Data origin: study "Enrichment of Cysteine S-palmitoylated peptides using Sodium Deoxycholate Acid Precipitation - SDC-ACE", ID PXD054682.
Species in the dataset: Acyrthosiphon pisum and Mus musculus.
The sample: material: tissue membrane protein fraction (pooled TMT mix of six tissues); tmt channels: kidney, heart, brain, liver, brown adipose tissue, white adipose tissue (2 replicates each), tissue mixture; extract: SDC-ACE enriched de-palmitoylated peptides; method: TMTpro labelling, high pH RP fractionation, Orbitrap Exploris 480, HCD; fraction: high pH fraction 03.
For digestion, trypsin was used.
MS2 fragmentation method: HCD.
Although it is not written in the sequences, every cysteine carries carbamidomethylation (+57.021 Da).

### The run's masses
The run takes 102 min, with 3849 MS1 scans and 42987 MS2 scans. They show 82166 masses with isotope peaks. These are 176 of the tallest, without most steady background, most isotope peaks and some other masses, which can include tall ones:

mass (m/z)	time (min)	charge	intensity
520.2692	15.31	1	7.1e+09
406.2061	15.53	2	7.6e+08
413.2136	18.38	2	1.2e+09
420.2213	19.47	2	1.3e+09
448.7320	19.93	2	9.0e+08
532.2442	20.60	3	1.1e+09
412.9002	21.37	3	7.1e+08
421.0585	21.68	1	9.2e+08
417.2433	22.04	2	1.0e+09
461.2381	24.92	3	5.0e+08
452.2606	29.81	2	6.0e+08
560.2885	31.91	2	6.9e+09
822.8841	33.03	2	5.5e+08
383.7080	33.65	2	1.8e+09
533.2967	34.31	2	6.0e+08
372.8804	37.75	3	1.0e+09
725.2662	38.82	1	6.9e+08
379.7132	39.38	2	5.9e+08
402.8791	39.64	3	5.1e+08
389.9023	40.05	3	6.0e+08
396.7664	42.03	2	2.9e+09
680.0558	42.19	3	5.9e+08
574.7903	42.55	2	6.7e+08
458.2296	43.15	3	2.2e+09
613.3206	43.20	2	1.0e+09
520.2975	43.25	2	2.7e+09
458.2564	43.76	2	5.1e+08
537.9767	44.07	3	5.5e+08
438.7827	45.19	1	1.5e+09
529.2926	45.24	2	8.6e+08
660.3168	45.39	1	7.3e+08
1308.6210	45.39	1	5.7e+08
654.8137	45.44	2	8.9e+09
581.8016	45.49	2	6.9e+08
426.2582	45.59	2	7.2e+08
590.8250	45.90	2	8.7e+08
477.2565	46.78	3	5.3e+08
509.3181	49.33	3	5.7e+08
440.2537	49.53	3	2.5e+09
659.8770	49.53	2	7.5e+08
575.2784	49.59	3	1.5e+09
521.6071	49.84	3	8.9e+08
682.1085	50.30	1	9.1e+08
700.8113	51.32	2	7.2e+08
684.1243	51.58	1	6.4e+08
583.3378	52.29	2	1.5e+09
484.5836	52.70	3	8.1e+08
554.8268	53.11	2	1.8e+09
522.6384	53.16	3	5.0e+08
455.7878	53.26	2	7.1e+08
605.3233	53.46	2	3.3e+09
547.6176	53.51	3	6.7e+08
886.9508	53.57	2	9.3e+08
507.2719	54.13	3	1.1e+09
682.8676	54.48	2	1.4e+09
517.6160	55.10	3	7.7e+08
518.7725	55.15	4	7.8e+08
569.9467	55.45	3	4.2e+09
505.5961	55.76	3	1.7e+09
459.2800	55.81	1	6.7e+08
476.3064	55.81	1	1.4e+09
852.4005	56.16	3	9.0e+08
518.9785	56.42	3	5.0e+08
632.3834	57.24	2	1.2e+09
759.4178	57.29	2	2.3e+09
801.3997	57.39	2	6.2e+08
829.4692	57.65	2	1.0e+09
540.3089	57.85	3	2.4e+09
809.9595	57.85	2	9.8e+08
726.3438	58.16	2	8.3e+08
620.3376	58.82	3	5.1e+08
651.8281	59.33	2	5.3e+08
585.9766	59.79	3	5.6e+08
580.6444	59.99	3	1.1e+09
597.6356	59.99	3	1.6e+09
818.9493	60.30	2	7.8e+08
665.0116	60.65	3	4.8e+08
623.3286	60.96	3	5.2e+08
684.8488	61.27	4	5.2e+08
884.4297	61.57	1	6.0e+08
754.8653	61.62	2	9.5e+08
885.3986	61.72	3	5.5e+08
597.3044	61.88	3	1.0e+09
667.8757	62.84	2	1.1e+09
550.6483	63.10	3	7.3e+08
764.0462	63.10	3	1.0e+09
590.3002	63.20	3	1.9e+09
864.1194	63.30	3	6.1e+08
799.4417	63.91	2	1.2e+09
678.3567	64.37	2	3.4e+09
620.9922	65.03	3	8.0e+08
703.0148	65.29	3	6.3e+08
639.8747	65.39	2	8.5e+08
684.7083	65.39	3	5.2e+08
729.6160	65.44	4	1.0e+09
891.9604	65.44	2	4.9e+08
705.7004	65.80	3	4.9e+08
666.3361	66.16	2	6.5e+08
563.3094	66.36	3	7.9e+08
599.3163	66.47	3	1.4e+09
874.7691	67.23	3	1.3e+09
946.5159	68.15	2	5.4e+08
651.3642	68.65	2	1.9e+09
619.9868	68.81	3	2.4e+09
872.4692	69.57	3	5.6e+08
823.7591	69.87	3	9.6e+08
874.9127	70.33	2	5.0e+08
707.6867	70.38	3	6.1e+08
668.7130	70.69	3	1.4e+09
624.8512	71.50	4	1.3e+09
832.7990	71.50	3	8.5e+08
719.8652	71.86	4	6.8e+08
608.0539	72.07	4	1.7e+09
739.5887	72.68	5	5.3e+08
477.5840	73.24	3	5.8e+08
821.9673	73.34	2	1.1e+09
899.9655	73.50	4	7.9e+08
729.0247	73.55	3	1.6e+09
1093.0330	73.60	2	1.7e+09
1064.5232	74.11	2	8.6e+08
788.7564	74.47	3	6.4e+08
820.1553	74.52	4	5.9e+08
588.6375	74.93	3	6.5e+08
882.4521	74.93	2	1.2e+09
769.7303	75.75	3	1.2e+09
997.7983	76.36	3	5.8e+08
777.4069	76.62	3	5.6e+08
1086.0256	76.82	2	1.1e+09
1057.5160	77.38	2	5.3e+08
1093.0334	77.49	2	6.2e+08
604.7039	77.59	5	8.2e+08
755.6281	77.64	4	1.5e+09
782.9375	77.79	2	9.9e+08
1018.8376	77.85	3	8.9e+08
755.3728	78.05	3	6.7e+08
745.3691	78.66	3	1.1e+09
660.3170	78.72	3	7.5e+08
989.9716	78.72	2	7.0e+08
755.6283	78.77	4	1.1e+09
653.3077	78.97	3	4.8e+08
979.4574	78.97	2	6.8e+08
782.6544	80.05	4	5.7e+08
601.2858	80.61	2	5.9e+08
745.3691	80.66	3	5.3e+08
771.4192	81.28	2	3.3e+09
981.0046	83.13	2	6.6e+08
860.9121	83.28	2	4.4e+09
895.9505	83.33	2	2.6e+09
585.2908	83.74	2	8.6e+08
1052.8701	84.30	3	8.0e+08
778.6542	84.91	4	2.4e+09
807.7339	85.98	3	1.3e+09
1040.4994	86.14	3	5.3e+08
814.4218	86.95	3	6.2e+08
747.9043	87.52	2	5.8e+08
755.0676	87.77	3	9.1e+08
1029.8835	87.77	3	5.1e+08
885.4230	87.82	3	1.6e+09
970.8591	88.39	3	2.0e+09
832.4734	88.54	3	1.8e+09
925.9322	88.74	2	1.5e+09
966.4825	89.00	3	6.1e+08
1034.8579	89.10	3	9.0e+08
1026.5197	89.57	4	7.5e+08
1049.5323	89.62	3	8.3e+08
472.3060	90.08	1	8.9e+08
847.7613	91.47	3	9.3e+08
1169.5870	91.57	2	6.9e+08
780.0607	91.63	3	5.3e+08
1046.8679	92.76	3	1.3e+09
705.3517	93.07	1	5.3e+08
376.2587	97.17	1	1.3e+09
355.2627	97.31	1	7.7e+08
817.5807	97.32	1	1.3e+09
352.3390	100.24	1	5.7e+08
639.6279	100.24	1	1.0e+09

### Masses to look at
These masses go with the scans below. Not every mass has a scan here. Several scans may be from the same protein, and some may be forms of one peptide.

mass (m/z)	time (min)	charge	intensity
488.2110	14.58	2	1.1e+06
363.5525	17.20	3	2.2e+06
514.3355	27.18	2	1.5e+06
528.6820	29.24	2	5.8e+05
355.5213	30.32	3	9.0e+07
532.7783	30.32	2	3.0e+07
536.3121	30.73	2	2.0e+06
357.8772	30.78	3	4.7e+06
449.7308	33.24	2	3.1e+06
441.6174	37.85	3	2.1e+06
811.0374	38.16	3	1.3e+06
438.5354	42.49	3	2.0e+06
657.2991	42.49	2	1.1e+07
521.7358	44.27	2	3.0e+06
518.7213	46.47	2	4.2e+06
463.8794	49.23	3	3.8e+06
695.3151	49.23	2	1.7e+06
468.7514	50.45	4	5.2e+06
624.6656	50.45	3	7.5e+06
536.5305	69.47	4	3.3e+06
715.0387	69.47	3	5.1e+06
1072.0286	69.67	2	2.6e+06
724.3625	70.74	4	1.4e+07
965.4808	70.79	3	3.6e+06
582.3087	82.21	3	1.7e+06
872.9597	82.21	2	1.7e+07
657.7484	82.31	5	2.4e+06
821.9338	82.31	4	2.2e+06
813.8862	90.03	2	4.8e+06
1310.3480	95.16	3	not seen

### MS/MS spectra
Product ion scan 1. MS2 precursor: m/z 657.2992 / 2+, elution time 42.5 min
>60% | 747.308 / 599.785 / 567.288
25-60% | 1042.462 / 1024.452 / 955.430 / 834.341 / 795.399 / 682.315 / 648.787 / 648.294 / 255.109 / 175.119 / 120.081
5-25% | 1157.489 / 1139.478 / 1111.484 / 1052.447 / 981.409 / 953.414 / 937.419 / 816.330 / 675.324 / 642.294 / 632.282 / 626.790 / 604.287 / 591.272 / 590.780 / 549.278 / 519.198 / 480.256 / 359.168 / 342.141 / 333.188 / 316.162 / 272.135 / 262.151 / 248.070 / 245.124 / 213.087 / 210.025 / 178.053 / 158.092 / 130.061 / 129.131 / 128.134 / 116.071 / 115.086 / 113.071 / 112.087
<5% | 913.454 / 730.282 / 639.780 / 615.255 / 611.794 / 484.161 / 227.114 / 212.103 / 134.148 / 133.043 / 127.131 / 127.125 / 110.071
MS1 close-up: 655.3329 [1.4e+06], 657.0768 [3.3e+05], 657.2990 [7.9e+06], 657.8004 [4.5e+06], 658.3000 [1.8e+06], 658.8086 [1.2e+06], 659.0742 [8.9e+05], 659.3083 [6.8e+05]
First choice: DRSCLDSFASR (confident)
From: Chaperone Ric-8A (Ric8a, Q3TIR3)
Peak identities:
* 112.087 = imm. R-NH3
* 120.081 = imm. F
* 133.043 = imm. C(cam)
* 158.092 = y1-NH3
* 175.119 = y1
* 245.124 = y2-NH3
* 248.070 = int(SC)
* 255.109 = b2-NH3
* 262.151 = y2
* 272.135 = b2
* 316.162 = y3-NH3
* 333.188 = y3
* 342.141 = b3-NH3
* 359.168 = b3
* 480.256 = y4
* 519.198 = b4
* 549.278 = y5-H2O
* 567.288 = y5
* 590.780 = y10-H2O++
* 591.272 = y10-NH3++
* 599.785 = y10++
* 604.287 = a5
* 615.255 = b5-NH3
* 632.282 = b5
* 648.294 = parent-H2O++
* 648.787 = parent-NH3++
* 682.315 = y6
* 730.282 = b6-NH3
* 747.308 = b6
* 795.399 = y7
* 816.330 = b7-H2O
* 834.341 = b7
* 937.419 = y8-H2O
* 953.414 = a8
* 955.430 = y8
* 981.409 = b8
* 1024.452 = y9-H2O
* 1042.462 = y9
* 1052.447 = b9
* 1111.484 = a10
* 1139.478 = b10

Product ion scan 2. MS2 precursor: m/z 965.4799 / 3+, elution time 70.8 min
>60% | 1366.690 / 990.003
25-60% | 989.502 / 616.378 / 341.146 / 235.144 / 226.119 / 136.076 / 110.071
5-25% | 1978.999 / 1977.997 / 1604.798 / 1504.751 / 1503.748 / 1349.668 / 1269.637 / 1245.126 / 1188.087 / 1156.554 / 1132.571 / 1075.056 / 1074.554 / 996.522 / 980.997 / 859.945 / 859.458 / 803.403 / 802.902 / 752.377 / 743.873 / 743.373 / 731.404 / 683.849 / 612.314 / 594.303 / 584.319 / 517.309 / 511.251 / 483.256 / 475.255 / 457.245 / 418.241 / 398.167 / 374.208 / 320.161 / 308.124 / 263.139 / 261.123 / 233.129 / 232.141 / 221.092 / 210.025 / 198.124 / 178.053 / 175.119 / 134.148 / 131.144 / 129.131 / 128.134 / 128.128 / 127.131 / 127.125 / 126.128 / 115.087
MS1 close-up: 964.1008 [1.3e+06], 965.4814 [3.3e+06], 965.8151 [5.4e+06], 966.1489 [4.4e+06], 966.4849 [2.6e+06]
First choice: VYGSPQDGIPYLTHPLCHQDVVSVGR (confident)
From: Probable thioesterase PNKD (Pnkd, Q69ZP3)
Peak identities:
* 110.071 = imm. H
* 136.076 = imm. Y
* 175.119 = y1
* 198.124 = int(PQ-CO)
* 221.092 = int(YG)
* 226.119 = int(PQ)
* 232.141 = y2
* 233.129 = int(PY-CO)
* 235.144 = a2
* 261.123 = int(PY)
* 263.139 = b2
* 308.124 = int(YGS)
* 320.161 = b3
* 341.146 = int(PQD)
* 374.208 = int(IPY)
* 398.167 = int(PQDG)
* 418.241 = y4
* 475.255 = int(PYLT)
* 511.251 = int(PQDGI)
* 517.309 = y5
* 612.314 = int(PYLTH)
* 616.378 = y6
* 683.849 = y12++
* 731.404 = y7
* 743.373 = y13-H2O++
* 743.873 = y13-H2O++ M+1
* 752.377 = y13++
* 802.902 = y14++
* 803.403 = y14++ M+1
* 859.458 = y8
* 980.997 = y17-NH3++
* 989.502 = y17++
* 990.003 = y17++ M+1
* 996.522 = y9
* 1074.554 = y19++
* 1075.056 = y19++ M+1
* 1156.554 = y10
* 1269.637 = y11
* 1349.668 = y12-NH3
* 1366.690 = y12
* 1503.748 = y13
* 1504.751 = y13 M+1
* 1604.798 = y14
* 1977.997 = y17
* 1978.999 = y17 M+1

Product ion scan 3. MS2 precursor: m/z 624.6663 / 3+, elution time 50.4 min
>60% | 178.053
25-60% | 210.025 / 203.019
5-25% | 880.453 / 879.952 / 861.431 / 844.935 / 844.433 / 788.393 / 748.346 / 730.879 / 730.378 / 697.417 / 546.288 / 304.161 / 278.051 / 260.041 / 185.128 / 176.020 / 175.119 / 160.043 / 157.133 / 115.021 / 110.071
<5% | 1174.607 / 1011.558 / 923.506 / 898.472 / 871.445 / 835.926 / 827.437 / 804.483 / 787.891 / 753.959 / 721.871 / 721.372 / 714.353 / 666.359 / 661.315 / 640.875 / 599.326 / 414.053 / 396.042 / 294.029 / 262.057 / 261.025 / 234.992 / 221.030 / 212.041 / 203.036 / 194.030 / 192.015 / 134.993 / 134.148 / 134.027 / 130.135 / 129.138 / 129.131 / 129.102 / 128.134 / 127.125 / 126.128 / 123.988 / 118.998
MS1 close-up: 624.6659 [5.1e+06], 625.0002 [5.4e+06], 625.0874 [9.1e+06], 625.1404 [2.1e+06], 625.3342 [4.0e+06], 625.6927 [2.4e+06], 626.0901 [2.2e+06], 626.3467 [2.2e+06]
First choice: LALDERGQKLSDLEER (confident)
From: Syntaxin-binding protein 5 (Stxbp5, Q8K400)
Peak identities:
* 157.133 = a2
* 175.119 = y1
* 185.128 = b2
* 304.161 = y2
* 546.288 = y4
* 661.315 = y5
* 721.372 = y12-H2O++
* 721.871 = y12-NH3++
* 730.378 = y12++
* 730.879 = y12++ M+1
* 748.346 = y6
* 787.891 = y13++
* 788.393 = y13++ M+1
* 835.926 = y14-NH3++
* 844.433 = y14++
* 844.935 = y14++ M+1
* 861.431 = y7
* 871.445 = y15-NH3++
* 879.952 = y15++
* 880.453 = y15++ M+1
* 1011.558 = b9
* 1174.607 = y10

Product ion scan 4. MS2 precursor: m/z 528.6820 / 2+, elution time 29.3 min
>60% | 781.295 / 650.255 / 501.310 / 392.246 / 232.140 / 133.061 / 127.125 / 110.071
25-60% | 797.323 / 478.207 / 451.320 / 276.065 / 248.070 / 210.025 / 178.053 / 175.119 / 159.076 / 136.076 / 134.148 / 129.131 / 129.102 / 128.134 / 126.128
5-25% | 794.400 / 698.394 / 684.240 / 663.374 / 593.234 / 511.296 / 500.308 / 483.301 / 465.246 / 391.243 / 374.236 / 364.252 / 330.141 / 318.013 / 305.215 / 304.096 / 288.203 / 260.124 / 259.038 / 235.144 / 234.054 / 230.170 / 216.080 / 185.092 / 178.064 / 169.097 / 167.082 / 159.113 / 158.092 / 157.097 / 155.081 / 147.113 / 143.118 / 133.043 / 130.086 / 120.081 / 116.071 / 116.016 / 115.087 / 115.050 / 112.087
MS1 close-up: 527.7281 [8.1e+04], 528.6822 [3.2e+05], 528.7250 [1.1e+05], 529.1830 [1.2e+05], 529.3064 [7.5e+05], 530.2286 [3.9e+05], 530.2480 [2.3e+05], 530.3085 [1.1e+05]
First choice: DCMGDMDGR (confident)
From: ADP-ribosylhydrolase ARH1 (Adprh, P54923)
Peak identities:
* 112.087 = imm. R-NH3
* 133.043 = imm. C(cam)
* 158.092 = y1-NH3
* 175.119 = y1
* 232.140 = y2
* 248.070 = a2
* 276.065 = b2
* 304.096 = int(MGD)
* 330.141 = y3-NH3
* 478.207 = y4
* 593.234 = y5
* 650.255 = y6
* 781.295 = y7

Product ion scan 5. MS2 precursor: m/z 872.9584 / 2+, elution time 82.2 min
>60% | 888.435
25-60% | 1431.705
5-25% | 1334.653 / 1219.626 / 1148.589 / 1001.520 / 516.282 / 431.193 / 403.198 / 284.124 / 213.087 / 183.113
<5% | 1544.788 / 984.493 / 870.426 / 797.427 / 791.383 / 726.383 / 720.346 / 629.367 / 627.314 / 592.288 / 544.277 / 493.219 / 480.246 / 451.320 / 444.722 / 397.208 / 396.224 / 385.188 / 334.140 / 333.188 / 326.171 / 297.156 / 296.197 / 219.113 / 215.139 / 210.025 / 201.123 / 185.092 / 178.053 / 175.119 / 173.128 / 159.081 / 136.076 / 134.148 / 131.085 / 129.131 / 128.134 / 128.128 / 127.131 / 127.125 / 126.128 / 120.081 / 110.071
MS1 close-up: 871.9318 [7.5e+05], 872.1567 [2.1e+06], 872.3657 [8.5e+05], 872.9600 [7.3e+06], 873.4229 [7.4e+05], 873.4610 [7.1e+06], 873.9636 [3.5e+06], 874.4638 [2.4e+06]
First choice: VTLPDAFLPAQVCSAR (confident)
From: Autophagy-related protein 9A (Atg9a, Q68FE2)
Peak identities:
* 120.081 = imm. F
* 173.128 = a2
* 175.119 = y1
* 183.113 = b2-H2O
* 185.092 = int(PD-CO)
* 201.123 = b2
* 213.087 = int(PD)
* 215.139 = int(TL)
* 219.113 = int(AF)
* 284.124 = int(PDA)
* 296.197 = b3-H2O
* 297.156 = int(PAQ)
* 326.171 = int(LPD)
* 333.188 = y3
* 334.140 = int(DAF)
* 396.224 = int(PAQV)
* 397.208 = int(LPDA)
* 431.193 = int(PDAF)
* 444.722 = y8++
* 493.219 = y4
* 544.277 = int(PDAFL)
* 592.288 = y5
* 720.346 = y6
* 726.383 = b7-H2O
* 791.383 = y7
* 870.426 = y8-H2O
* 888.435 = y8
* 984.493 = y9-NH3
* 1001.520 = y9
* 1148.589 = y10
* 1219.626 = y11
* 1334.653 = y12
* 1431.705 = y13
* 1544.788 = y14

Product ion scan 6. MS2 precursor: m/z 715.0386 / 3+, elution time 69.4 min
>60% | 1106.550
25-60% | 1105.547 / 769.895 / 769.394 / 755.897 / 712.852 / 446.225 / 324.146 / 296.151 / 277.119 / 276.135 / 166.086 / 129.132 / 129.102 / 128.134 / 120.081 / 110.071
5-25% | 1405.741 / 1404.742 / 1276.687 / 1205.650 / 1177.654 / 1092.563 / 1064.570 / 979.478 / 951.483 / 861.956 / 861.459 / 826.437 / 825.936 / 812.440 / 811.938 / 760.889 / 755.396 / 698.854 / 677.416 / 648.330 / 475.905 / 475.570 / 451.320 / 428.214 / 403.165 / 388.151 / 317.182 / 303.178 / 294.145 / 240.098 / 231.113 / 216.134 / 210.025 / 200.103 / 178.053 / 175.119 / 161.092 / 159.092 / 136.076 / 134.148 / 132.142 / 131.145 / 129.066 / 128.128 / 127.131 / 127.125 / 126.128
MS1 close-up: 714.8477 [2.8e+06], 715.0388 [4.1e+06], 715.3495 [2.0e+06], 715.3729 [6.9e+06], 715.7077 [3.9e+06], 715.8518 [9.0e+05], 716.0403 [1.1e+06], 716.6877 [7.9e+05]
First choice: TSKEPVSRHLCELLAQQF (confident)
From: AP-2 complex subunit alpha-1 (Ap2a1, P17426)
Peak identities:
* 110.071 = imm. H
* 120.081 = imm. F
* 161.092 = a2
* 166.086 = y1
* 276.135 = y2-H2O
* 277.119 = y2-NH3
* 294.145 = y2
* 317.182 = b3
* 403.165 = int(LCE)
* 428.214 = b4-H2O
* 446.225 = b4
* 648.330 = b11++
* 712.852 = b12++
* 769.394 = b13++
* 769.895 = b13++ M+1
* 825.936 = b14++
* 826.437 = b14++ M+1
* 861.459 = b15++
* 861.956 = b15++ M+1

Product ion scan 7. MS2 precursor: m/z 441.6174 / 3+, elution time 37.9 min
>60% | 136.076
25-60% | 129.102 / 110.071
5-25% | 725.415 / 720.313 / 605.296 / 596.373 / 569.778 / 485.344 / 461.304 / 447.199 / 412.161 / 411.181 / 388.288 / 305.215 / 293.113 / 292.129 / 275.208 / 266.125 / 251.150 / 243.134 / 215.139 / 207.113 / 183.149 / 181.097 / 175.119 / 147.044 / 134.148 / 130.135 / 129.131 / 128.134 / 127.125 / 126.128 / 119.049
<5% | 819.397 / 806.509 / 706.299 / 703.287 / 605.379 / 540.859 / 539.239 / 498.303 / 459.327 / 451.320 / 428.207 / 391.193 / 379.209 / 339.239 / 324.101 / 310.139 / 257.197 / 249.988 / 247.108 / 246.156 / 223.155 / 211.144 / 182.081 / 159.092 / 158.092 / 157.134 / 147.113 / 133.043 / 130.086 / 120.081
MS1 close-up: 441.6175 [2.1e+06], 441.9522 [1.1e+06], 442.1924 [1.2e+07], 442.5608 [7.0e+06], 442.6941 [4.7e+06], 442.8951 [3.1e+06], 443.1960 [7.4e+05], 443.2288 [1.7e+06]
First choice: unassigned

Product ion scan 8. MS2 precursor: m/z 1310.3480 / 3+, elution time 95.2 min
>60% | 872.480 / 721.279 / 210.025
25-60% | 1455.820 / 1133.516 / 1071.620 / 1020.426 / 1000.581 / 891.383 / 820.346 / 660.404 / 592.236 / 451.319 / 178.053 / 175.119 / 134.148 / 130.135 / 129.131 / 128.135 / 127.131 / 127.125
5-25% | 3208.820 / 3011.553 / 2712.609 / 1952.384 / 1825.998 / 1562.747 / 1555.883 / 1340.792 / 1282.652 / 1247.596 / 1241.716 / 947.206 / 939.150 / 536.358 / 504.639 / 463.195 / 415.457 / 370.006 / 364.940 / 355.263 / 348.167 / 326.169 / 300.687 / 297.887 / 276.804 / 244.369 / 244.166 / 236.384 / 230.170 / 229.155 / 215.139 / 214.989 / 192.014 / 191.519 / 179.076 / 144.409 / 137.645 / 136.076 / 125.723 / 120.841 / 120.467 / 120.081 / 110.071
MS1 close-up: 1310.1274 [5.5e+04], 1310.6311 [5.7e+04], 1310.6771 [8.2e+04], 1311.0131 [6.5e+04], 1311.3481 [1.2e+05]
First choice: Q(-nh3)VHDEEVAELLATLQASSQAAAEVDVAVAKPDLTSALR (doubtful)
From: Alpha-internexin (Ina, P46660), if the peptide is right
Peak identities:
* 110.071 = imm. H
* 175.119 = y1
* 215.139 = int(TL)
* 326.169 = int(PDL)
* 348.167 = b3
* 463.195 = b4
* 592.236 = b5
* 660.404 = y6
* 721.279 = b6
* 820.346 = b7
* 872.480 = y8
* 891.383 = b8
* 1000.581 = y9
* 1020.426 = b9
* 1071.620 = y10
* 1133.516 = b10
* 1241.716 = y12
* 1340.792 = y13
* 1455.820 = y14
* 1825.998 = y18

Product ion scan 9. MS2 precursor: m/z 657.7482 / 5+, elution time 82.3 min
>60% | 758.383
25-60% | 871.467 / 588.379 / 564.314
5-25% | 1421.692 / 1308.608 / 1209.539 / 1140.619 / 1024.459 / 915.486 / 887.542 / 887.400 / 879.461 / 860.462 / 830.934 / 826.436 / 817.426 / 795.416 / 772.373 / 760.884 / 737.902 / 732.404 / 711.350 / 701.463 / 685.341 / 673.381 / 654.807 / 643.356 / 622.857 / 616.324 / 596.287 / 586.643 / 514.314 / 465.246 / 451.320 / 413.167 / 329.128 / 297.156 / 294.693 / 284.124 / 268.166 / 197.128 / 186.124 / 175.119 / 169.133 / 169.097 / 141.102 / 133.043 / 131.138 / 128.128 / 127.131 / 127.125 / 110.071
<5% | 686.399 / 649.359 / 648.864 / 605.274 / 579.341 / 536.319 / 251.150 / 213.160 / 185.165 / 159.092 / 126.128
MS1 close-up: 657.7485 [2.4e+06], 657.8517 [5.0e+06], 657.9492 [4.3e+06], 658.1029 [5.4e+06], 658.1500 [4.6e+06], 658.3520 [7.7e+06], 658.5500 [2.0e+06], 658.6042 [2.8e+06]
First choice: HLDVVPAQPVAPACPVLVLVGQHDSPEFHR (confident)
From: Kynurenine formamidase (Afmid, Q8K4H1)
Peak identities:
* 110.071 = imm. H
* 133.043 = imm. C(cam)
* 175.119 = y1
* 251.150 = b2
* 268.166 = int(VPA)
* 297.156 = int(PAQ)
* 329.128 = int(PAC)
* 465.246 = b4
* 536.319 = a5
* 564.314 = b5
* 596.287 = int(PVAPAC)
* 605.274 = y10++
* 643.356 = b6-H2O
* 654.807 = y11++
* 685.341 = y5
* 711.350 = y12++
* 732.404 = b7
* 760.884 = y13++
* 772.373 = y6
* 817.426 = y14++
* 826.436 = b16++
* 860.462 = b8
* 887.400 = y7
* 915.486 = y16++
* 1024.459 = y8
* 1209.539 = y10
* 1308.608 = y11
* 1421.692 = y12

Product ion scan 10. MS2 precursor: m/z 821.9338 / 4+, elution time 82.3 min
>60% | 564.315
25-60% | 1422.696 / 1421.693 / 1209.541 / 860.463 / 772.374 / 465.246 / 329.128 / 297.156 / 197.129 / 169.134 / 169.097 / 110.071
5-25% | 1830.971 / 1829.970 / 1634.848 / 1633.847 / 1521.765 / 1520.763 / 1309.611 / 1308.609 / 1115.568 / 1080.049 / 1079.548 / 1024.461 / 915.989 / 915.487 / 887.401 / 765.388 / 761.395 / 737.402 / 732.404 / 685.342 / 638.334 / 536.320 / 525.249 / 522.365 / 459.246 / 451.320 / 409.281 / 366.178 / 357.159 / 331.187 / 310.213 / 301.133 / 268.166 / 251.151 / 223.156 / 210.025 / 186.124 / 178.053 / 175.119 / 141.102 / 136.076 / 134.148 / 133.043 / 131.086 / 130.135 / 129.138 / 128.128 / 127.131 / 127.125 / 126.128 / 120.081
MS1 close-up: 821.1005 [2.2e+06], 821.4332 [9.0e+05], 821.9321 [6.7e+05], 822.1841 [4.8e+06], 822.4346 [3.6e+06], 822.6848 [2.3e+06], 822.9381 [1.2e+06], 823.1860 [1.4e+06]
Same neutral mass as scan 9, at another charge and at about the same time. Shared peaks include that scan's y5, y6, y7, y8, y10, y11, y12 and y16++.
First choice: HLDVVPAQPVAPACPVLVLVGQHDSPEFHR (confident)
From: Kynurenine formamidase (Afmid, Q8K4H1)
Peak identities:
* 110.071 = imm. H
* 120.081 = imm. F
* 133.043 = imm. C(cam)
* 141.102 = int(PA-CO)
* 169.097 = int(PA)
* 169.134 = int(VP-CO)
* 175.119 = y1
* 197.129 = int(VP)
* 223.156 = a2
* 251.151 = b2
* 268.166 = int(VPA)
* 297.156 = int(PAQ)
* 310.213 = int(PVL)
* 329.128 = int(PAC)
* 331.187 = b6++
* 357.159 = int(CPV)
* 366.178 = b3
* 409.281 = int(PVLV)
* 459.246 = y3
* 465.246 = b4
* 522.365 = int(PVLVL)
* 525.249 = int(PACPV)
* 536.320 = a5
* 564.315 = b5
* 638.334 = int(PACPVL)
* 685.342 = y5
* 732.404 = b7
* 772.374 = y6
* 860.463 = b8
* 887.401 = y7
* 915.487 = y16++
* 915.989 = y16++ M+1
* 1024.461 = y8
* 1079.548 = y19++
* 1080.049 = y19++ M+1
* 1209.541 = y10
* 1308.609 = y11
* 1309.611 = y11 M+1
* 1421.693 = y12
* 1422.696 = y12 M+1
* 1520.763 = y13
* 1521.765 = y13 M+1
* 1633.847 = y14
* 1634.848 = b16-NH3
* 1829.970 = y16
* 1830.971 = y16 M+1

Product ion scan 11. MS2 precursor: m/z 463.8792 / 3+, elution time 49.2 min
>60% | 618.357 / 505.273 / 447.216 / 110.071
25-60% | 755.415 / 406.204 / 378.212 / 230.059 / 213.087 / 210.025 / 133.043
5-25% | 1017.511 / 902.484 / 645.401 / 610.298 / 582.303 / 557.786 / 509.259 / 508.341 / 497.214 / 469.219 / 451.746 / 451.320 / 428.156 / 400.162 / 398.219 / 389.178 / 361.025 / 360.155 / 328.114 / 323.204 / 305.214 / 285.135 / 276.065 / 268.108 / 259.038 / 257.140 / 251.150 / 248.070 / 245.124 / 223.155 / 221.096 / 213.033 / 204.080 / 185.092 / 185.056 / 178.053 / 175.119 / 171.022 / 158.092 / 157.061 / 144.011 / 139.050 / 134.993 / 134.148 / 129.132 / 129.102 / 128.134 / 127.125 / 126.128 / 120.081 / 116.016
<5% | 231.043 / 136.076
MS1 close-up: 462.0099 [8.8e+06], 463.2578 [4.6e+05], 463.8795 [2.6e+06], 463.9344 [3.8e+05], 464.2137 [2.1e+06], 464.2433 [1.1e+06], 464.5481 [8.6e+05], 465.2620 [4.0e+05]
First choice: CDPDFHLVGSSR (confident)
From: Gamma-aminobutyric acid type B receptor subunit 1 (Gabbr1, Q9WV18)
Peak identities:
* 110.071 = imm. H
* 120.081 = imm. F
* 133.043 = a1
* 158.092 = y1-NH3
* 175.119 = y1
* 185.092 = int(DP-CO)
* 213.087 = int(DP)
* 223.155 = int(HL-CO)
* 245.124 = y2-NH3
* 248.070 = a2
* 251.150 = int(HL)
* 257.140 = int(FH-CO)
* 276.065 = b2
* 285.135 = int(FH)
* 328.114 = int(DPD)
* 360.155 = int(PDF)
* 378.212 = y7++
* 389.178 = y4-NH3
* 398.219 = int(FHL)
* 400.162 = int(DFH)
* 406.204 = y4
* 451.746 = y8++
* 497.214 = int(PDFH)
* 505.273 = y5
* 509.259 = y9++
* 557.786 = y10++
* 610.298 = int(PDFHL)
* 618.357 = y6
* 755.415 = y7
* 902.484 = y8
* 1017.511 = y9

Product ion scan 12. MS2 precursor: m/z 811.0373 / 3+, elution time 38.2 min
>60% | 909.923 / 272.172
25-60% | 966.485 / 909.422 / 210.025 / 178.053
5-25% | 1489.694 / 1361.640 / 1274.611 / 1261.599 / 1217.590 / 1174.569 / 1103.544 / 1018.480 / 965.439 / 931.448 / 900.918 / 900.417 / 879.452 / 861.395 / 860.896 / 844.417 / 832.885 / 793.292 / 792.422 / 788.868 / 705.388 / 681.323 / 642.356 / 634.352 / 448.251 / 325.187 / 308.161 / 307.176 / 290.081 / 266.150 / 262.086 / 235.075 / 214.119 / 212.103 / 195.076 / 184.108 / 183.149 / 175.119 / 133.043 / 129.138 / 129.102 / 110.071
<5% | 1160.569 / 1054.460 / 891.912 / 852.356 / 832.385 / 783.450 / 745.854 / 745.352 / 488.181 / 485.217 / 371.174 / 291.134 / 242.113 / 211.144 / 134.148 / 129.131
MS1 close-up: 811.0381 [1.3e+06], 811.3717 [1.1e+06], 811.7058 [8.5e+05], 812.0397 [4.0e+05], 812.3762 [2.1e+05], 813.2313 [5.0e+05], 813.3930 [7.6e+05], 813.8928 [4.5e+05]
First choice: NPLCEPGSSGASGGGHSSSASVSSVR (confident)
From: Transmembrane protein 39B (Tmem39b, Q810L4)
Peak identities:
* 110.071 = imm. H
* 133.043 = imm. C(cam)
* 175.119 = y1
* 183.149 = int(PL-CO)
* 184.108 = a2
* 195.076 = b2-NH3
* 211.144 = int(PL)
* 212.103 = b2
* 242.113 = int(PGS)
* 262.086 = int(CE-CO)
* 290.081 = int(CE)
* 307.176 = b3-H2O
* 308.161 = b3-NH3
* 325.187 = b3
* 371.174 = int(PLC)
* 448.251 = y4
* 485.217 = b4
* 634.352 = y6
* 681.323 = y15++
* 705.388 = y7
* 745.352 = y17++
* 745.854 = y17++ M+1
* 788.868 = y18++
* 792.422 = y8
* 832.385 = y19++
* 832.885 = y19++ M+1
* 860.896 = y20++
* 861.395 = y20++ M+1
* 879.452 = y9
* 900.417 = y21-H2O++
* 900.918 = y21-H2O++ M+1
* 909.422 = y21++
* 909.923 = y21++ M+1
* 965.439 = y22-NH3++
* 966.485 = y10
* 1103.544 = y11
* 1160.569 = y12
* 1217.590 = y13
* 1274.611 = y14
* 1361.640 = y15
* 1489.694 = y17

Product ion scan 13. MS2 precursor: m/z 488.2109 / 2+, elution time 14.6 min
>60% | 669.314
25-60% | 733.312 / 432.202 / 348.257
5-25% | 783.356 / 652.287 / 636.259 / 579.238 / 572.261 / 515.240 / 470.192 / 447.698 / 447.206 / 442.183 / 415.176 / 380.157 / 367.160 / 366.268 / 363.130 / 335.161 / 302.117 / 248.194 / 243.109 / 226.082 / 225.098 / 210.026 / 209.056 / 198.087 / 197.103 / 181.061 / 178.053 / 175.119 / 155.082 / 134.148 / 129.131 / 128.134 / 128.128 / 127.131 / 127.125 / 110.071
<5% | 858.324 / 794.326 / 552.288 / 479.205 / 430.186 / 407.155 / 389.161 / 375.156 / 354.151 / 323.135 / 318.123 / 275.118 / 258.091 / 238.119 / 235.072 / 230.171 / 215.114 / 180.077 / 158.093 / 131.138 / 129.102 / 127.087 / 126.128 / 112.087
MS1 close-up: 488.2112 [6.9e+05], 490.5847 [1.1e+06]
First choice: QNPGM(ox)PCR (confident)
From: N-acyl-aromatic-L-amino acid amidohydrolase (carboxylate-forming) (Acy3, Q91XE4)
Peak identities:
* 112.087 = imm. R-NH3
* 158.093 = y1-NH3
* 175.119 = y1
* 215.114 = a2
* 225.098 = b2-H2O
* 226.082 = b2-NH3
* 243.109 = b2
* 302.117 = int(PGM(ox))
* 318.123 = y2-NH3
* 323.135 = b3-NH3
* 335.161 = y6-CH4SO++
* 367.160 = y6++
* 380.157 = b4-NH3
* 415.176 = y3-NH3
* 432.202 = y3
* 479.205 = parent-H2O++
* 515.240 = y4-CH4SO
* 572.261 = y5-CH4SO
* 579.238 = y4
* 636.259 = y5
* 669.314 = y6-CH4SO
* 733.312 = y6
* 783.356 = y7-CH4SO

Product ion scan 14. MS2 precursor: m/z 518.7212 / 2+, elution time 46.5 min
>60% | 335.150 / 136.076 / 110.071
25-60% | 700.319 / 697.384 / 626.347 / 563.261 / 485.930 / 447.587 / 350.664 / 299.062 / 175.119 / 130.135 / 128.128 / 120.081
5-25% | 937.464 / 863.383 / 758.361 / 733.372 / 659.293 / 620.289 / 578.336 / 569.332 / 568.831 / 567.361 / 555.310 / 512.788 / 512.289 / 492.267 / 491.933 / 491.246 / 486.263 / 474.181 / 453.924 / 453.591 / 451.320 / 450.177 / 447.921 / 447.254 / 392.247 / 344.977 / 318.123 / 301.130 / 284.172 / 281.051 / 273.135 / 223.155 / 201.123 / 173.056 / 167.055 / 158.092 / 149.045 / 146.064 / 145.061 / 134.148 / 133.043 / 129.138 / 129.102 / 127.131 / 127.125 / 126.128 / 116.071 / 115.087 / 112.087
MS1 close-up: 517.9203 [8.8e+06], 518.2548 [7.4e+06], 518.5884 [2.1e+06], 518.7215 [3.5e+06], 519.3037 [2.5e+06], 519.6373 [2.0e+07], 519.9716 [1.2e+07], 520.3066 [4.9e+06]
First choice: (ac)-MYHIDCR (confident)
From: Proteasome adapter and scaffold protein ECM29 (Ecpas, Q6PDI5)
Peak identities:
* 110.071 = imm. H
* 112.087 = imm. R-NH3
* 133.043 = imm. C(cam)
* 136.076 = imm. Y
* 146.064 = a1
* 158.092 = y1-NH3
* 175.119 = y1
* 318.123 = y2-NH3
* 335.150 = y2
* 350.664 = y5++
* 450.177 = y3
* 474.181 = b3
* 563.261 = y4
* 700.319 = y5
* 863.383 = y6

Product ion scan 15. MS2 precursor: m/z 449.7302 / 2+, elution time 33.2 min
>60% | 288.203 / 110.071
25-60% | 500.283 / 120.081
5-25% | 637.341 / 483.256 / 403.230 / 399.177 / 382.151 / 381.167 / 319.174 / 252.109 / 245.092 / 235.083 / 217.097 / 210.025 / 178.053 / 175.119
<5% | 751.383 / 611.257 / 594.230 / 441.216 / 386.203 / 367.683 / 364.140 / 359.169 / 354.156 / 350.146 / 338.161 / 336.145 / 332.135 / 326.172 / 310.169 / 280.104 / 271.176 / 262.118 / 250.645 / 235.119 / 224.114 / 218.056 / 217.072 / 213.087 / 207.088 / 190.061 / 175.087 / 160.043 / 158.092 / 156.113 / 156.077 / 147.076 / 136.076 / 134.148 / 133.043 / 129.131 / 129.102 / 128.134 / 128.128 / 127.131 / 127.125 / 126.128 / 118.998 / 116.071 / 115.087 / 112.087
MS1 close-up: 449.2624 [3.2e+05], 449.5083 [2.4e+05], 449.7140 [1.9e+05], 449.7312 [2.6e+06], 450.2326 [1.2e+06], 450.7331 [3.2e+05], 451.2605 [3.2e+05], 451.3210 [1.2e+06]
First choice: FNPHDIR (confident)
From: E3 ubiquitin-protein ligase RNF19A (Rnf19a, P50636)
Peak identities:
* 110.071 = imm. H
* 112.087 = imm. R-NH3
* 120.081 = imm. F
* 158.092 = y1-NH3
* 175.119 = y1
* 235.119 = int(PH)
* 245.092 = b2-NH3
* 262.118 = b2
* 271.176 = y2-NH3
* 288.203 = y2
* 310.169 = y5-H2O++
* 319.174 = y5++
* 350.146 = int(PHD)
* 359.169 = b3
* 367.683 = y6-NH3++
* 386.203 = y3-NH3
* 403.230 = y3
* 441.216 = parent-NH3++
* 594.230 = b5-NH3
* 611.257 = b5
* 637.341 = y5
* 751.383 = y6

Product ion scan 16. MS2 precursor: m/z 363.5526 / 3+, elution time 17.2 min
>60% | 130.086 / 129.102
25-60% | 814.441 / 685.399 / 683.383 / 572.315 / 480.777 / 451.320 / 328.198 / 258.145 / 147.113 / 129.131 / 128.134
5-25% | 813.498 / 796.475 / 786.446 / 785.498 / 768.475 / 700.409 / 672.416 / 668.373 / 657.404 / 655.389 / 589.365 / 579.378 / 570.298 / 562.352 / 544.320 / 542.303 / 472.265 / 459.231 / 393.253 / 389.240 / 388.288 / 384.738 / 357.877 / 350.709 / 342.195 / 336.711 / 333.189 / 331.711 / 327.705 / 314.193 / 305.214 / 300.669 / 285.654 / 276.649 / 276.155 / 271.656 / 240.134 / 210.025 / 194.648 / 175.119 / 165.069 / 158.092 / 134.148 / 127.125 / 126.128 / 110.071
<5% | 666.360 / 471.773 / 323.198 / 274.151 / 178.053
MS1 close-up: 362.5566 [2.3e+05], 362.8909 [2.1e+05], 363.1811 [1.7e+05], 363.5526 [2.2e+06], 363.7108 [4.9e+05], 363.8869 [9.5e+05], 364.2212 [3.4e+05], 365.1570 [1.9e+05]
First choice: KQRSSLLEK (confident)
From: Dermcidin (DCD, P81605, Homo sapiens), a common contaminant
Peak identities:
* 129.102 = y1-H2O
* 130.086 = y1-NH3
* 147.113 = y1
* 240.134 = b2-NH3
* 258.145 = y2-H2O
* 276.155 = y2
* 285.654 = b5-NH3++
* 342.195 = b6-NH3++
* 350.709 = b6++
* 357.877 = parent-NH3+++
* 389.240 = y3
* 459.231 = int(QRSS)
* 471.773 = b8++
* 472.265 = y8-NH3++
* 480.777 = y8++
* 570.298 = b5-NH3
* 672.416 = a6
* 683.383 = b6-NH3
* 700.409 = b6
* 785.498 = a7
* 796.475 = b7-NH3
* 813.498 = b7

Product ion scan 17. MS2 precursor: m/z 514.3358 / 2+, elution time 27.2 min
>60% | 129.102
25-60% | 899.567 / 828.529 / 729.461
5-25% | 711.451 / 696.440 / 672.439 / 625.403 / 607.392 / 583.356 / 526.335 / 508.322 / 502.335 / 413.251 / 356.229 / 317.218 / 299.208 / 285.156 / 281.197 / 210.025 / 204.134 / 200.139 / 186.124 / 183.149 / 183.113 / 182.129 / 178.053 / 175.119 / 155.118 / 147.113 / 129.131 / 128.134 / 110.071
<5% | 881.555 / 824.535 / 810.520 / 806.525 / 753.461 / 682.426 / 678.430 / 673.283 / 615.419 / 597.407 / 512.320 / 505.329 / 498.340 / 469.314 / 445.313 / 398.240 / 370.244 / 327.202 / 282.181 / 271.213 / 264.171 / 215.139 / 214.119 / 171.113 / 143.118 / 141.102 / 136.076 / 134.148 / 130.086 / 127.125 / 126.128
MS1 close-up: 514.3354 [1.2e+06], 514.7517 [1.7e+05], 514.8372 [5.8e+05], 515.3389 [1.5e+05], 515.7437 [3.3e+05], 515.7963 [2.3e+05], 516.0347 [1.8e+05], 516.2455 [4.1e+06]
First choice: KAVGGLGKLGK (confident)
From: Dermcidin (DCD, P81605, Homo sapiens), a common contaminant
Peak identities:
* 129.102 = y1-H2O
* 130.086 = y1-NH3
* 143.118 = int(AV-CO)
* 147.113 = y1
* 171.113 = int(AV)
* 182.129 = b2-H2O
* 183.113 = b2-NH3
* 186.124 = y2-H2O
* 200.139 = b2
* 204.134 = y2
* 214.119 = int(VGG)
* 271.213 = a3
* 281.197 = b3-H2O
* 282.181 = b3-NH3
* 285.156 = int(AVGG)
* 299.208 = b3
* 317.218 = y3
* 327.202 = int(VGGL)
* 356.229 = b4
* 413.251 = b5
* 445.313 = y4
* 498.340 = a6
* 502.335 = y5
* 505.329 = parent-H2O++
* 508.322 = b6-H2O
* 526.335 = b6
* 583.356 = b7
* 615.419 = y6
* 672.439 = y7
* 711.451 = b8
* 729.461 = y8
* 806.525 = b9-H2O
* 824.535 = b9
* 828.529 = y9
* 881.555 = b10
* 899.567 = y10

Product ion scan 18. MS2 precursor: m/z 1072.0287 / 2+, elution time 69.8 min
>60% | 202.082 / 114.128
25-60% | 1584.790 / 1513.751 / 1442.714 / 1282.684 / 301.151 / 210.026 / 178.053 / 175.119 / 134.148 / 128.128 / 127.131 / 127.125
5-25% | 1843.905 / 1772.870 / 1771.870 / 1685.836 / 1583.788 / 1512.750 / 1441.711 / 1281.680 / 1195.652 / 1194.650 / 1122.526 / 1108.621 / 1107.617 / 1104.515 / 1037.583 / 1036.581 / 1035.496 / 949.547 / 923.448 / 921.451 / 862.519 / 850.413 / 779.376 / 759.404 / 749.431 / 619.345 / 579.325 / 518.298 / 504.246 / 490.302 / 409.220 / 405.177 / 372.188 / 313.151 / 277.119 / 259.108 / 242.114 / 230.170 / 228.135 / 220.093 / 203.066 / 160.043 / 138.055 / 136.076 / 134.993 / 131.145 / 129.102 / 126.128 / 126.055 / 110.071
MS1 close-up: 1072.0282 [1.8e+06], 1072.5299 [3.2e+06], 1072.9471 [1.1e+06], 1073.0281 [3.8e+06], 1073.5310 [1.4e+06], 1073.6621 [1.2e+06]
First choice: SNVASTAACSSASSLGLGLAYR (confident)
From: Alpha-internexin (Ina, P46660)
Peak identities:
* 136.076 = imm. Y
* 175.119 = y1
* 202.082 = b2
* 228.135 = int(GLG)
* 301.151 = b3
* 372.188 = b4
* 409.220 = y3
* 579.325 = y5
* 749.431 = y7
* 862.519 = y8
* 949.547 = y9
* 1036.581 = y10
* 1037.583 = y10 M+1
* 1107.617 = y11
* 1108.621 = y11 M+1
* 1194.650 = y12
* 1195.652 = y12 M+1
* 1281.680 = y13
* 1441.711 = y14
* 1512.750 = y15
* 1583.788 = y16
* 1771.870 = y18

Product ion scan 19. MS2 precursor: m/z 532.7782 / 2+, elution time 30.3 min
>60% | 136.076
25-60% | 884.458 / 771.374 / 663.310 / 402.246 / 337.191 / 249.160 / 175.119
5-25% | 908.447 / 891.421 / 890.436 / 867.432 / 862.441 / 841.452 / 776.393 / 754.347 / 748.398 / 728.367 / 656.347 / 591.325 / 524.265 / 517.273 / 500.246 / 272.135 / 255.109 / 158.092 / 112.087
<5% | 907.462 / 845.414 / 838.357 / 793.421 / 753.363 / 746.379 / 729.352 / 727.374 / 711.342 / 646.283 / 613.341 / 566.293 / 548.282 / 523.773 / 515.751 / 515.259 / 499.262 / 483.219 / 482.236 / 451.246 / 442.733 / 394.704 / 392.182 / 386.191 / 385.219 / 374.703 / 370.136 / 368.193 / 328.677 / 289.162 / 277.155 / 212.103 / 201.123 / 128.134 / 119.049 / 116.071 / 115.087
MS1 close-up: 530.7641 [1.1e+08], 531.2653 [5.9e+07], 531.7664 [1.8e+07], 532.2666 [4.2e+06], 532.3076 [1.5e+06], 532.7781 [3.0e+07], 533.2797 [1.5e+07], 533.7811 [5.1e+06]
First choice: YLDRDLNR (confident)
From: N-acyl-aromatic-L-amino acid amidohydrolase (carboxylate-forming) (Acy3, Q91XE4)
Peak identities:
* 112.087 = imm. R-NH3
* 136.076 = imm. Y
* 158.092 = y1-NH3
* 175.119 = y1
* 249.160 = a2
* 272.135 = y2-NH3
* 277.155 = b2
* 289.162 = y2
* 328.677 = y5-NH3++
* 337.191 = y5++
* 385.219 = y3-NH3
* 386.191 = y6-NH3++
* 392.182 = b3
* 394.704 = y6++
* 402.246 = y3
* 442.733 = y7-NH3++
* 451.246 = y7++
* 499.262 = y4-H2O
* 500.246 = y4-NH3
* 517.273 = y4
* 523.773 = parent-H2O++
* 524.265 = parent-NH3++
* 548.282 = b4
* 646.283 = b5-NH3
* 656.347 = y5-NH3
* 663.310 = b5
* 748.398 = a6
* 771.374 = y6-NH3
* 776.393 = b6
* 862.441 = a7
* 884.458 = y7-NH3
* 890.436 = b7

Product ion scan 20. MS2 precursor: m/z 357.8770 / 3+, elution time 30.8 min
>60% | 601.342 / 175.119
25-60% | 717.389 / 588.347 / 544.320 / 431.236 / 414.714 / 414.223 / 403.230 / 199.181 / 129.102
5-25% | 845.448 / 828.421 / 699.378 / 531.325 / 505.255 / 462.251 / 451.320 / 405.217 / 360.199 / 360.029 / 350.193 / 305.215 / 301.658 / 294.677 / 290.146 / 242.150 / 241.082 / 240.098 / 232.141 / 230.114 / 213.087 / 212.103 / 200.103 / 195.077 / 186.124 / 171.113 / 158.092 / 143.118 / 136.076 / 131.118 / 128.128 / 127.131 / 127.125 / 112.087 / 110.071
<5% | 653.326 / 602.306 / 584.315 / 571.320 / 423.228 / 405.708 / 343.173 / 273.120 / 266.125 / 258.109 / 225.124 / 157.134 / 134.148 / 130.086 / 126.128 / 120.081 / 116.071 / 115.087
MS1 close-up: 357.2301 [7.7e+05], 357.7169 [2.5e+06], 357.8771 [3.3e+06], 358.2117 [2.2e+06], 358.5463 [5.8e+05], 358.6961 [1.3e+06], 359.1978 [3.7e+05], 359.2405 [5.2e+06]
First choice: LIQEGKLDR (confident)
From: NADH dehydrogenase [ubiquinone] 1 beta subcomplex subunit 4 (Ndufb4, Q9CQC7)
Peak identities:
* 112.087 = imm. R-NH3
* 158.092 = y1-NH3
* 175.119 = y1
* 186.124 = int(GK)
* 199.181 = a2
* 230.114 = int(QE-CO)
* 240.098 = int(QE-H2O)
* 242.150 = int(IQ)
* 258.109 = int(QE)
* 273.120 = y2-NH3
* 290.146 = y2
* 294.677 = y5++
* 350.193 = y6-H2O++
* 403.230 = y3
* 414.223 = y7-H2O++
* 414.714 = y7-NH3++
* 423.228 = y7++
* 531.325 = y4
* 571.320 = y5-NH3
* 588.347 = y5
* 699.378 = y6-H2O
* 717.389 = y6
* 828.421 = y7-NH3
* 845.448 = y7
Further peaks fit a co-eluting peptide: LGLAQGR [z=2] - b2 171.113, y2 232.141, y3 360.199, y4 431.236, y5 544.320, y6 601.342

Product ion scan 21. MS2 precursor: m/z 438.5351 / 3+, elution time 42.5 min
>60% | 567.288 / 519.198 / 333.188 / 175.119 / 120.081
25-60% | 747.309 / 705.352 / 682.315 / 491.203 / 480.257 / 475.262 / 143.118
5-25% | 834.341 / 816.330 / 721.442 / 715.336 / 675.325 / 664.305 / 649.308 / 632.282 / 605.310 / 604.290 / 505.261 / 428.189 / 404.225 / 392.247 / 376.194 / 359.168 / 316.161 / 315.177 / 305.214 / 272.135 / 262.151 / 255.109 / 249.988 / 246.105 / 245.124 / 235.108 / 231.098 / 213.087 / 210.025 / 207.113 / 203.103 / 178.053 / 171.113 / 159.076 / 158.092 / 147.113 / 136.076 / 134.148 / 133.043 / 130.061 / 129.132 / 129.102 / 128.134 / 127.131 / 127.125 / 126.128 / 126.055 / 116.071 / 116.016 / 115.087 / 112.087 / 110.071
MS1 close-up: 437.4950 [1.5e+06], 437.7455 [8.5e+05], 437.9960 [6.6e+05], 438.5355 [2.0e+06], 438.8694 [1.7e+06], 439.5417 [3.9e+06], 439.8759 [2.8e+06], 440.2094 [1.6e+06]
Same neutral mass as scan 1, in a different charge state and at about the same time. The peaks in common include that scan's b6, b7, y1, y2, y3, y4, y5 and y6.
First choice: DRSCLDSFASR (confident)
From: Chaperone Ric-8A (Ric8a, Q3TIR3)
Peak identities:
* 112.087 = imm. R-NH3
* 120.081 = imm. F
* 133.043 = imm. C(cam)
* 158.092 = y1-NH3
* 159.076 = int(AS)
* 175.119 = y1
* 207.113 = int(SF-CO)
* 235.108 = int(SF)
* 245.124 = y2-NH3
* 255.109 = b2-NH3
* 262.151 = y2
* 272.135 = b2
* 315.177 = y3-H2O
* 316.161 = y3-NH3
* 333.188 = y3
* 359.168 = b3
* 480.257 = y4
* 491.203 = b8++
* 519.198 = b4
* 567.288 = y5
* 604.290 = a5
* 632.282 = b5
* 664.305 = y6-H2O
* 682.315 = y6
* 747.309 = b6
* 816.330 = b7-H2O
* 834.341 = b7

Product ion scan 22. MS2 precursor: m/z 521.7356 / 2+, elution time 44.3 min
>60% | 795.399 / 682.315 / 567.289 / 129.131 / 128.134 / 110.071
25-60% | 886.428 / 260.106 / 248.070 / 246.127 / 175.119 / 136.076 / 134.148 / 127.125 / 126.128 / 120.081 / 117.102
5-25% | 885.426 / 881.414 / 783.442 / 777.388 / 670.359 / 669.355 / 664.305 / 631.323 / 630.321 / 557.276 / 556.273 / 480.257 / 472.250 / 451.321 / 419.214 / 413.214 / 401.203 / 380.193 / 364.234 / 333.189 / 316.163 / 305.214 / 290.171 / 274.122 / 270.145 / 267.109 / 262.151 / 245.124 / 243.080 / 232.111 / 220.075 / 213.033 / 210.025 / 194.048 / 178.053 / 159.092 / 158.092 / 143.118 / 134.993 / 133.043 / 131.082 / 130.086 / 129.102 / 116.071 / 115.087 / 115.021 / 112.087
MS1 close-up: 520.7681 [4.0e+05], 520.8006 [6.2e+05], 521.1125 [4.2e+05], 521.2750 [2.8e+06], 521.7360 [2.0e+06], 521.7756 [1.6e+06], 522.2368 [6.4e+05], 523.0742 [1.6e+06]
Against scan 21, this peptide measures about 271.13 Da lighter. Recurring here: that scan's y1, y2, y3, y4, y5 and y6. Shifted by that mass: scan 21's b4 to 248.070 (b2 here).
First choice: SCLDSFASR (confident)
From: Chaperone Ric-8A (Ric8a, Q3TIR3)
Peak identities:
* 112.087 = imm. R-NH3
* 120.081 = imm. F
* 133.043 = imm. C(cam)
* 158.092 = y1-NH3
* 175.119 = y1
* 220.075 = a2
* 245.124 = y2-NH3
* 248.070 = b2
* 262.151 = y2
* 316.163 = y3-NH3
* 333.189 = y3
* 480.257 = y4
* 567.289 = y5
* 664.305 = y6-H2O
* 682.315 = y6
* 777.388 = y7-H2O
* 795.399 = y7

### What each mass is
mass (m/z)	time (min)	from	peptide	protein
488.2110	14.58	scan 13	QNPGM(ox)PCR	Acy3
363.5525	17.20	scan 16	KQRSSLLEK	DCD of Homo sapiens, a contaminant
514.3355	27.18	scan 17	KAVGGLGKLGK	DCD of Homo sapiens, a contaminant
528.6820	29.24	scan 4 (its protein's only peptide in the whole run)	DCMGDMDGR	Adprh (rests on one peptide)
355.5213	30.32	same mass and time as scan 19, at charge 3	YLDRDLNR	Acy3
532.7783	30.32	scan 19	YLDRDLNR	Acy3
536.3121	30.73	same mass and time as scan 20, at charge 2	LIQEGKLDR	Ndufb4
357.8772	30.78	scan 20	LIQEGKLDR	Ndufb4
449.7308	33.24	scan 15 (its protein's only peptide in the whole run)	FNPHDIR	Rnf19a (rests on one peptide)
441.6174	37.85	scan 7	unknown	-
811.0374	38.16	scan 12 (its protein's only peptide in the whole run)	NPLCEPGSSGASGGGHSSSASVSSVR	Tmem39b (rests on one peptide)
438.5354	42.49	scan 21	DRSCLDSFASR	Ric8a
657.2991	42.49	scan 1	DRSCLDSFASR	Ric8a
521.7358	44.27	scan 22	SCLDSFASR	Ric8a
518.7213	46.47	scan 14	(ac)-MYHIDCR	Ecpas
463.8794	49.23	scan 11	CDPDFHLVGSSR	Gabbr1
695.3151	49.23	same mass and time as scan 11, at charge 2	CDPDFHLVGSSR	Gabbr1
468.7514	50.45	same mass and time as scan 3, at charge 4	LALDERGQKLSDLEER	Stxbp5
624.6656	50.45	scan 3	LALDERGQKLSDLEER	Stxbp5
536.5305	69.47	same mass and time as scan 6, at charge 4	TSKEPVSRHLCELLAQQF	Ap2a1
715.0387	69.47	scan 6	TSKEPVSRHLCELLAQQF	Ap2a1
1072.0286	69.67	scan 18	SNVASTAACSSASSLGLGLAYR	Ina
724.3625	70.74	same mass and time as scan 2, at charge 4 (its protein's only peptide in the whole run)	VYGSPQDGIPYLTHPLCHQDVVSVGR	Pnkd (rests on one peptide)
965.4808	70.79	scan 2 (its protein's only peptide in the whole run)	VYGSPQDGIPYLTHPLCHQDVVSVGR	Pnkd (rests on one peptide)
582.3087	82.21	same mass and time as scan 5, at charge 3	VTLPDAFLPAQVCSAR	Atg9a
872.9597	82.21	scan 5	VTLPDAFLPAQVCSAR	Atg9a
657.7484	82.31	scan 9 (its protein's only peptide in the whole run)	HLDVVPAQPVAPACPVLVLVGQHDSPEFHR	Afmid (rests on one peptide)
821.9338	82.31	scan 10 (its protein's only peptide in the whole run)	HLDVVPAQPVAPACPVLVLVGQHDSPEFHR	Afmid (rests on one peptide)
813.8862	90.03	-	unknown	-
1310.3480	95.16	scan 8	Q(-nh3)VHDEEVAELLATLQASSQAAAEVDVAVAKPDLTSALR (only a guess)	Ina, if the peptide is right

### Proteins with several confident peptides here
- Scans 1, 21 and 22: 2 peptides of Chaperone Ric-8A (Ric8a, Q3TIR3). These scans cover residues 76-86 of its 530 residues.
- Scans 13 and 19: 2 peptides of N-acyl-aromatic-L-amino acid amidohydrolase (carboxylate-forming) (Acy3, Q91XE4). These scans cover residues 64-71 and 145-152 of its 318 residues.
- Scans 16 and 17: 2 peptides of Dermcidin (DCD, P81605, Homo sapiens), a common contaminant. These scans cover residues 60-68 and 75-85 of its 110 residues.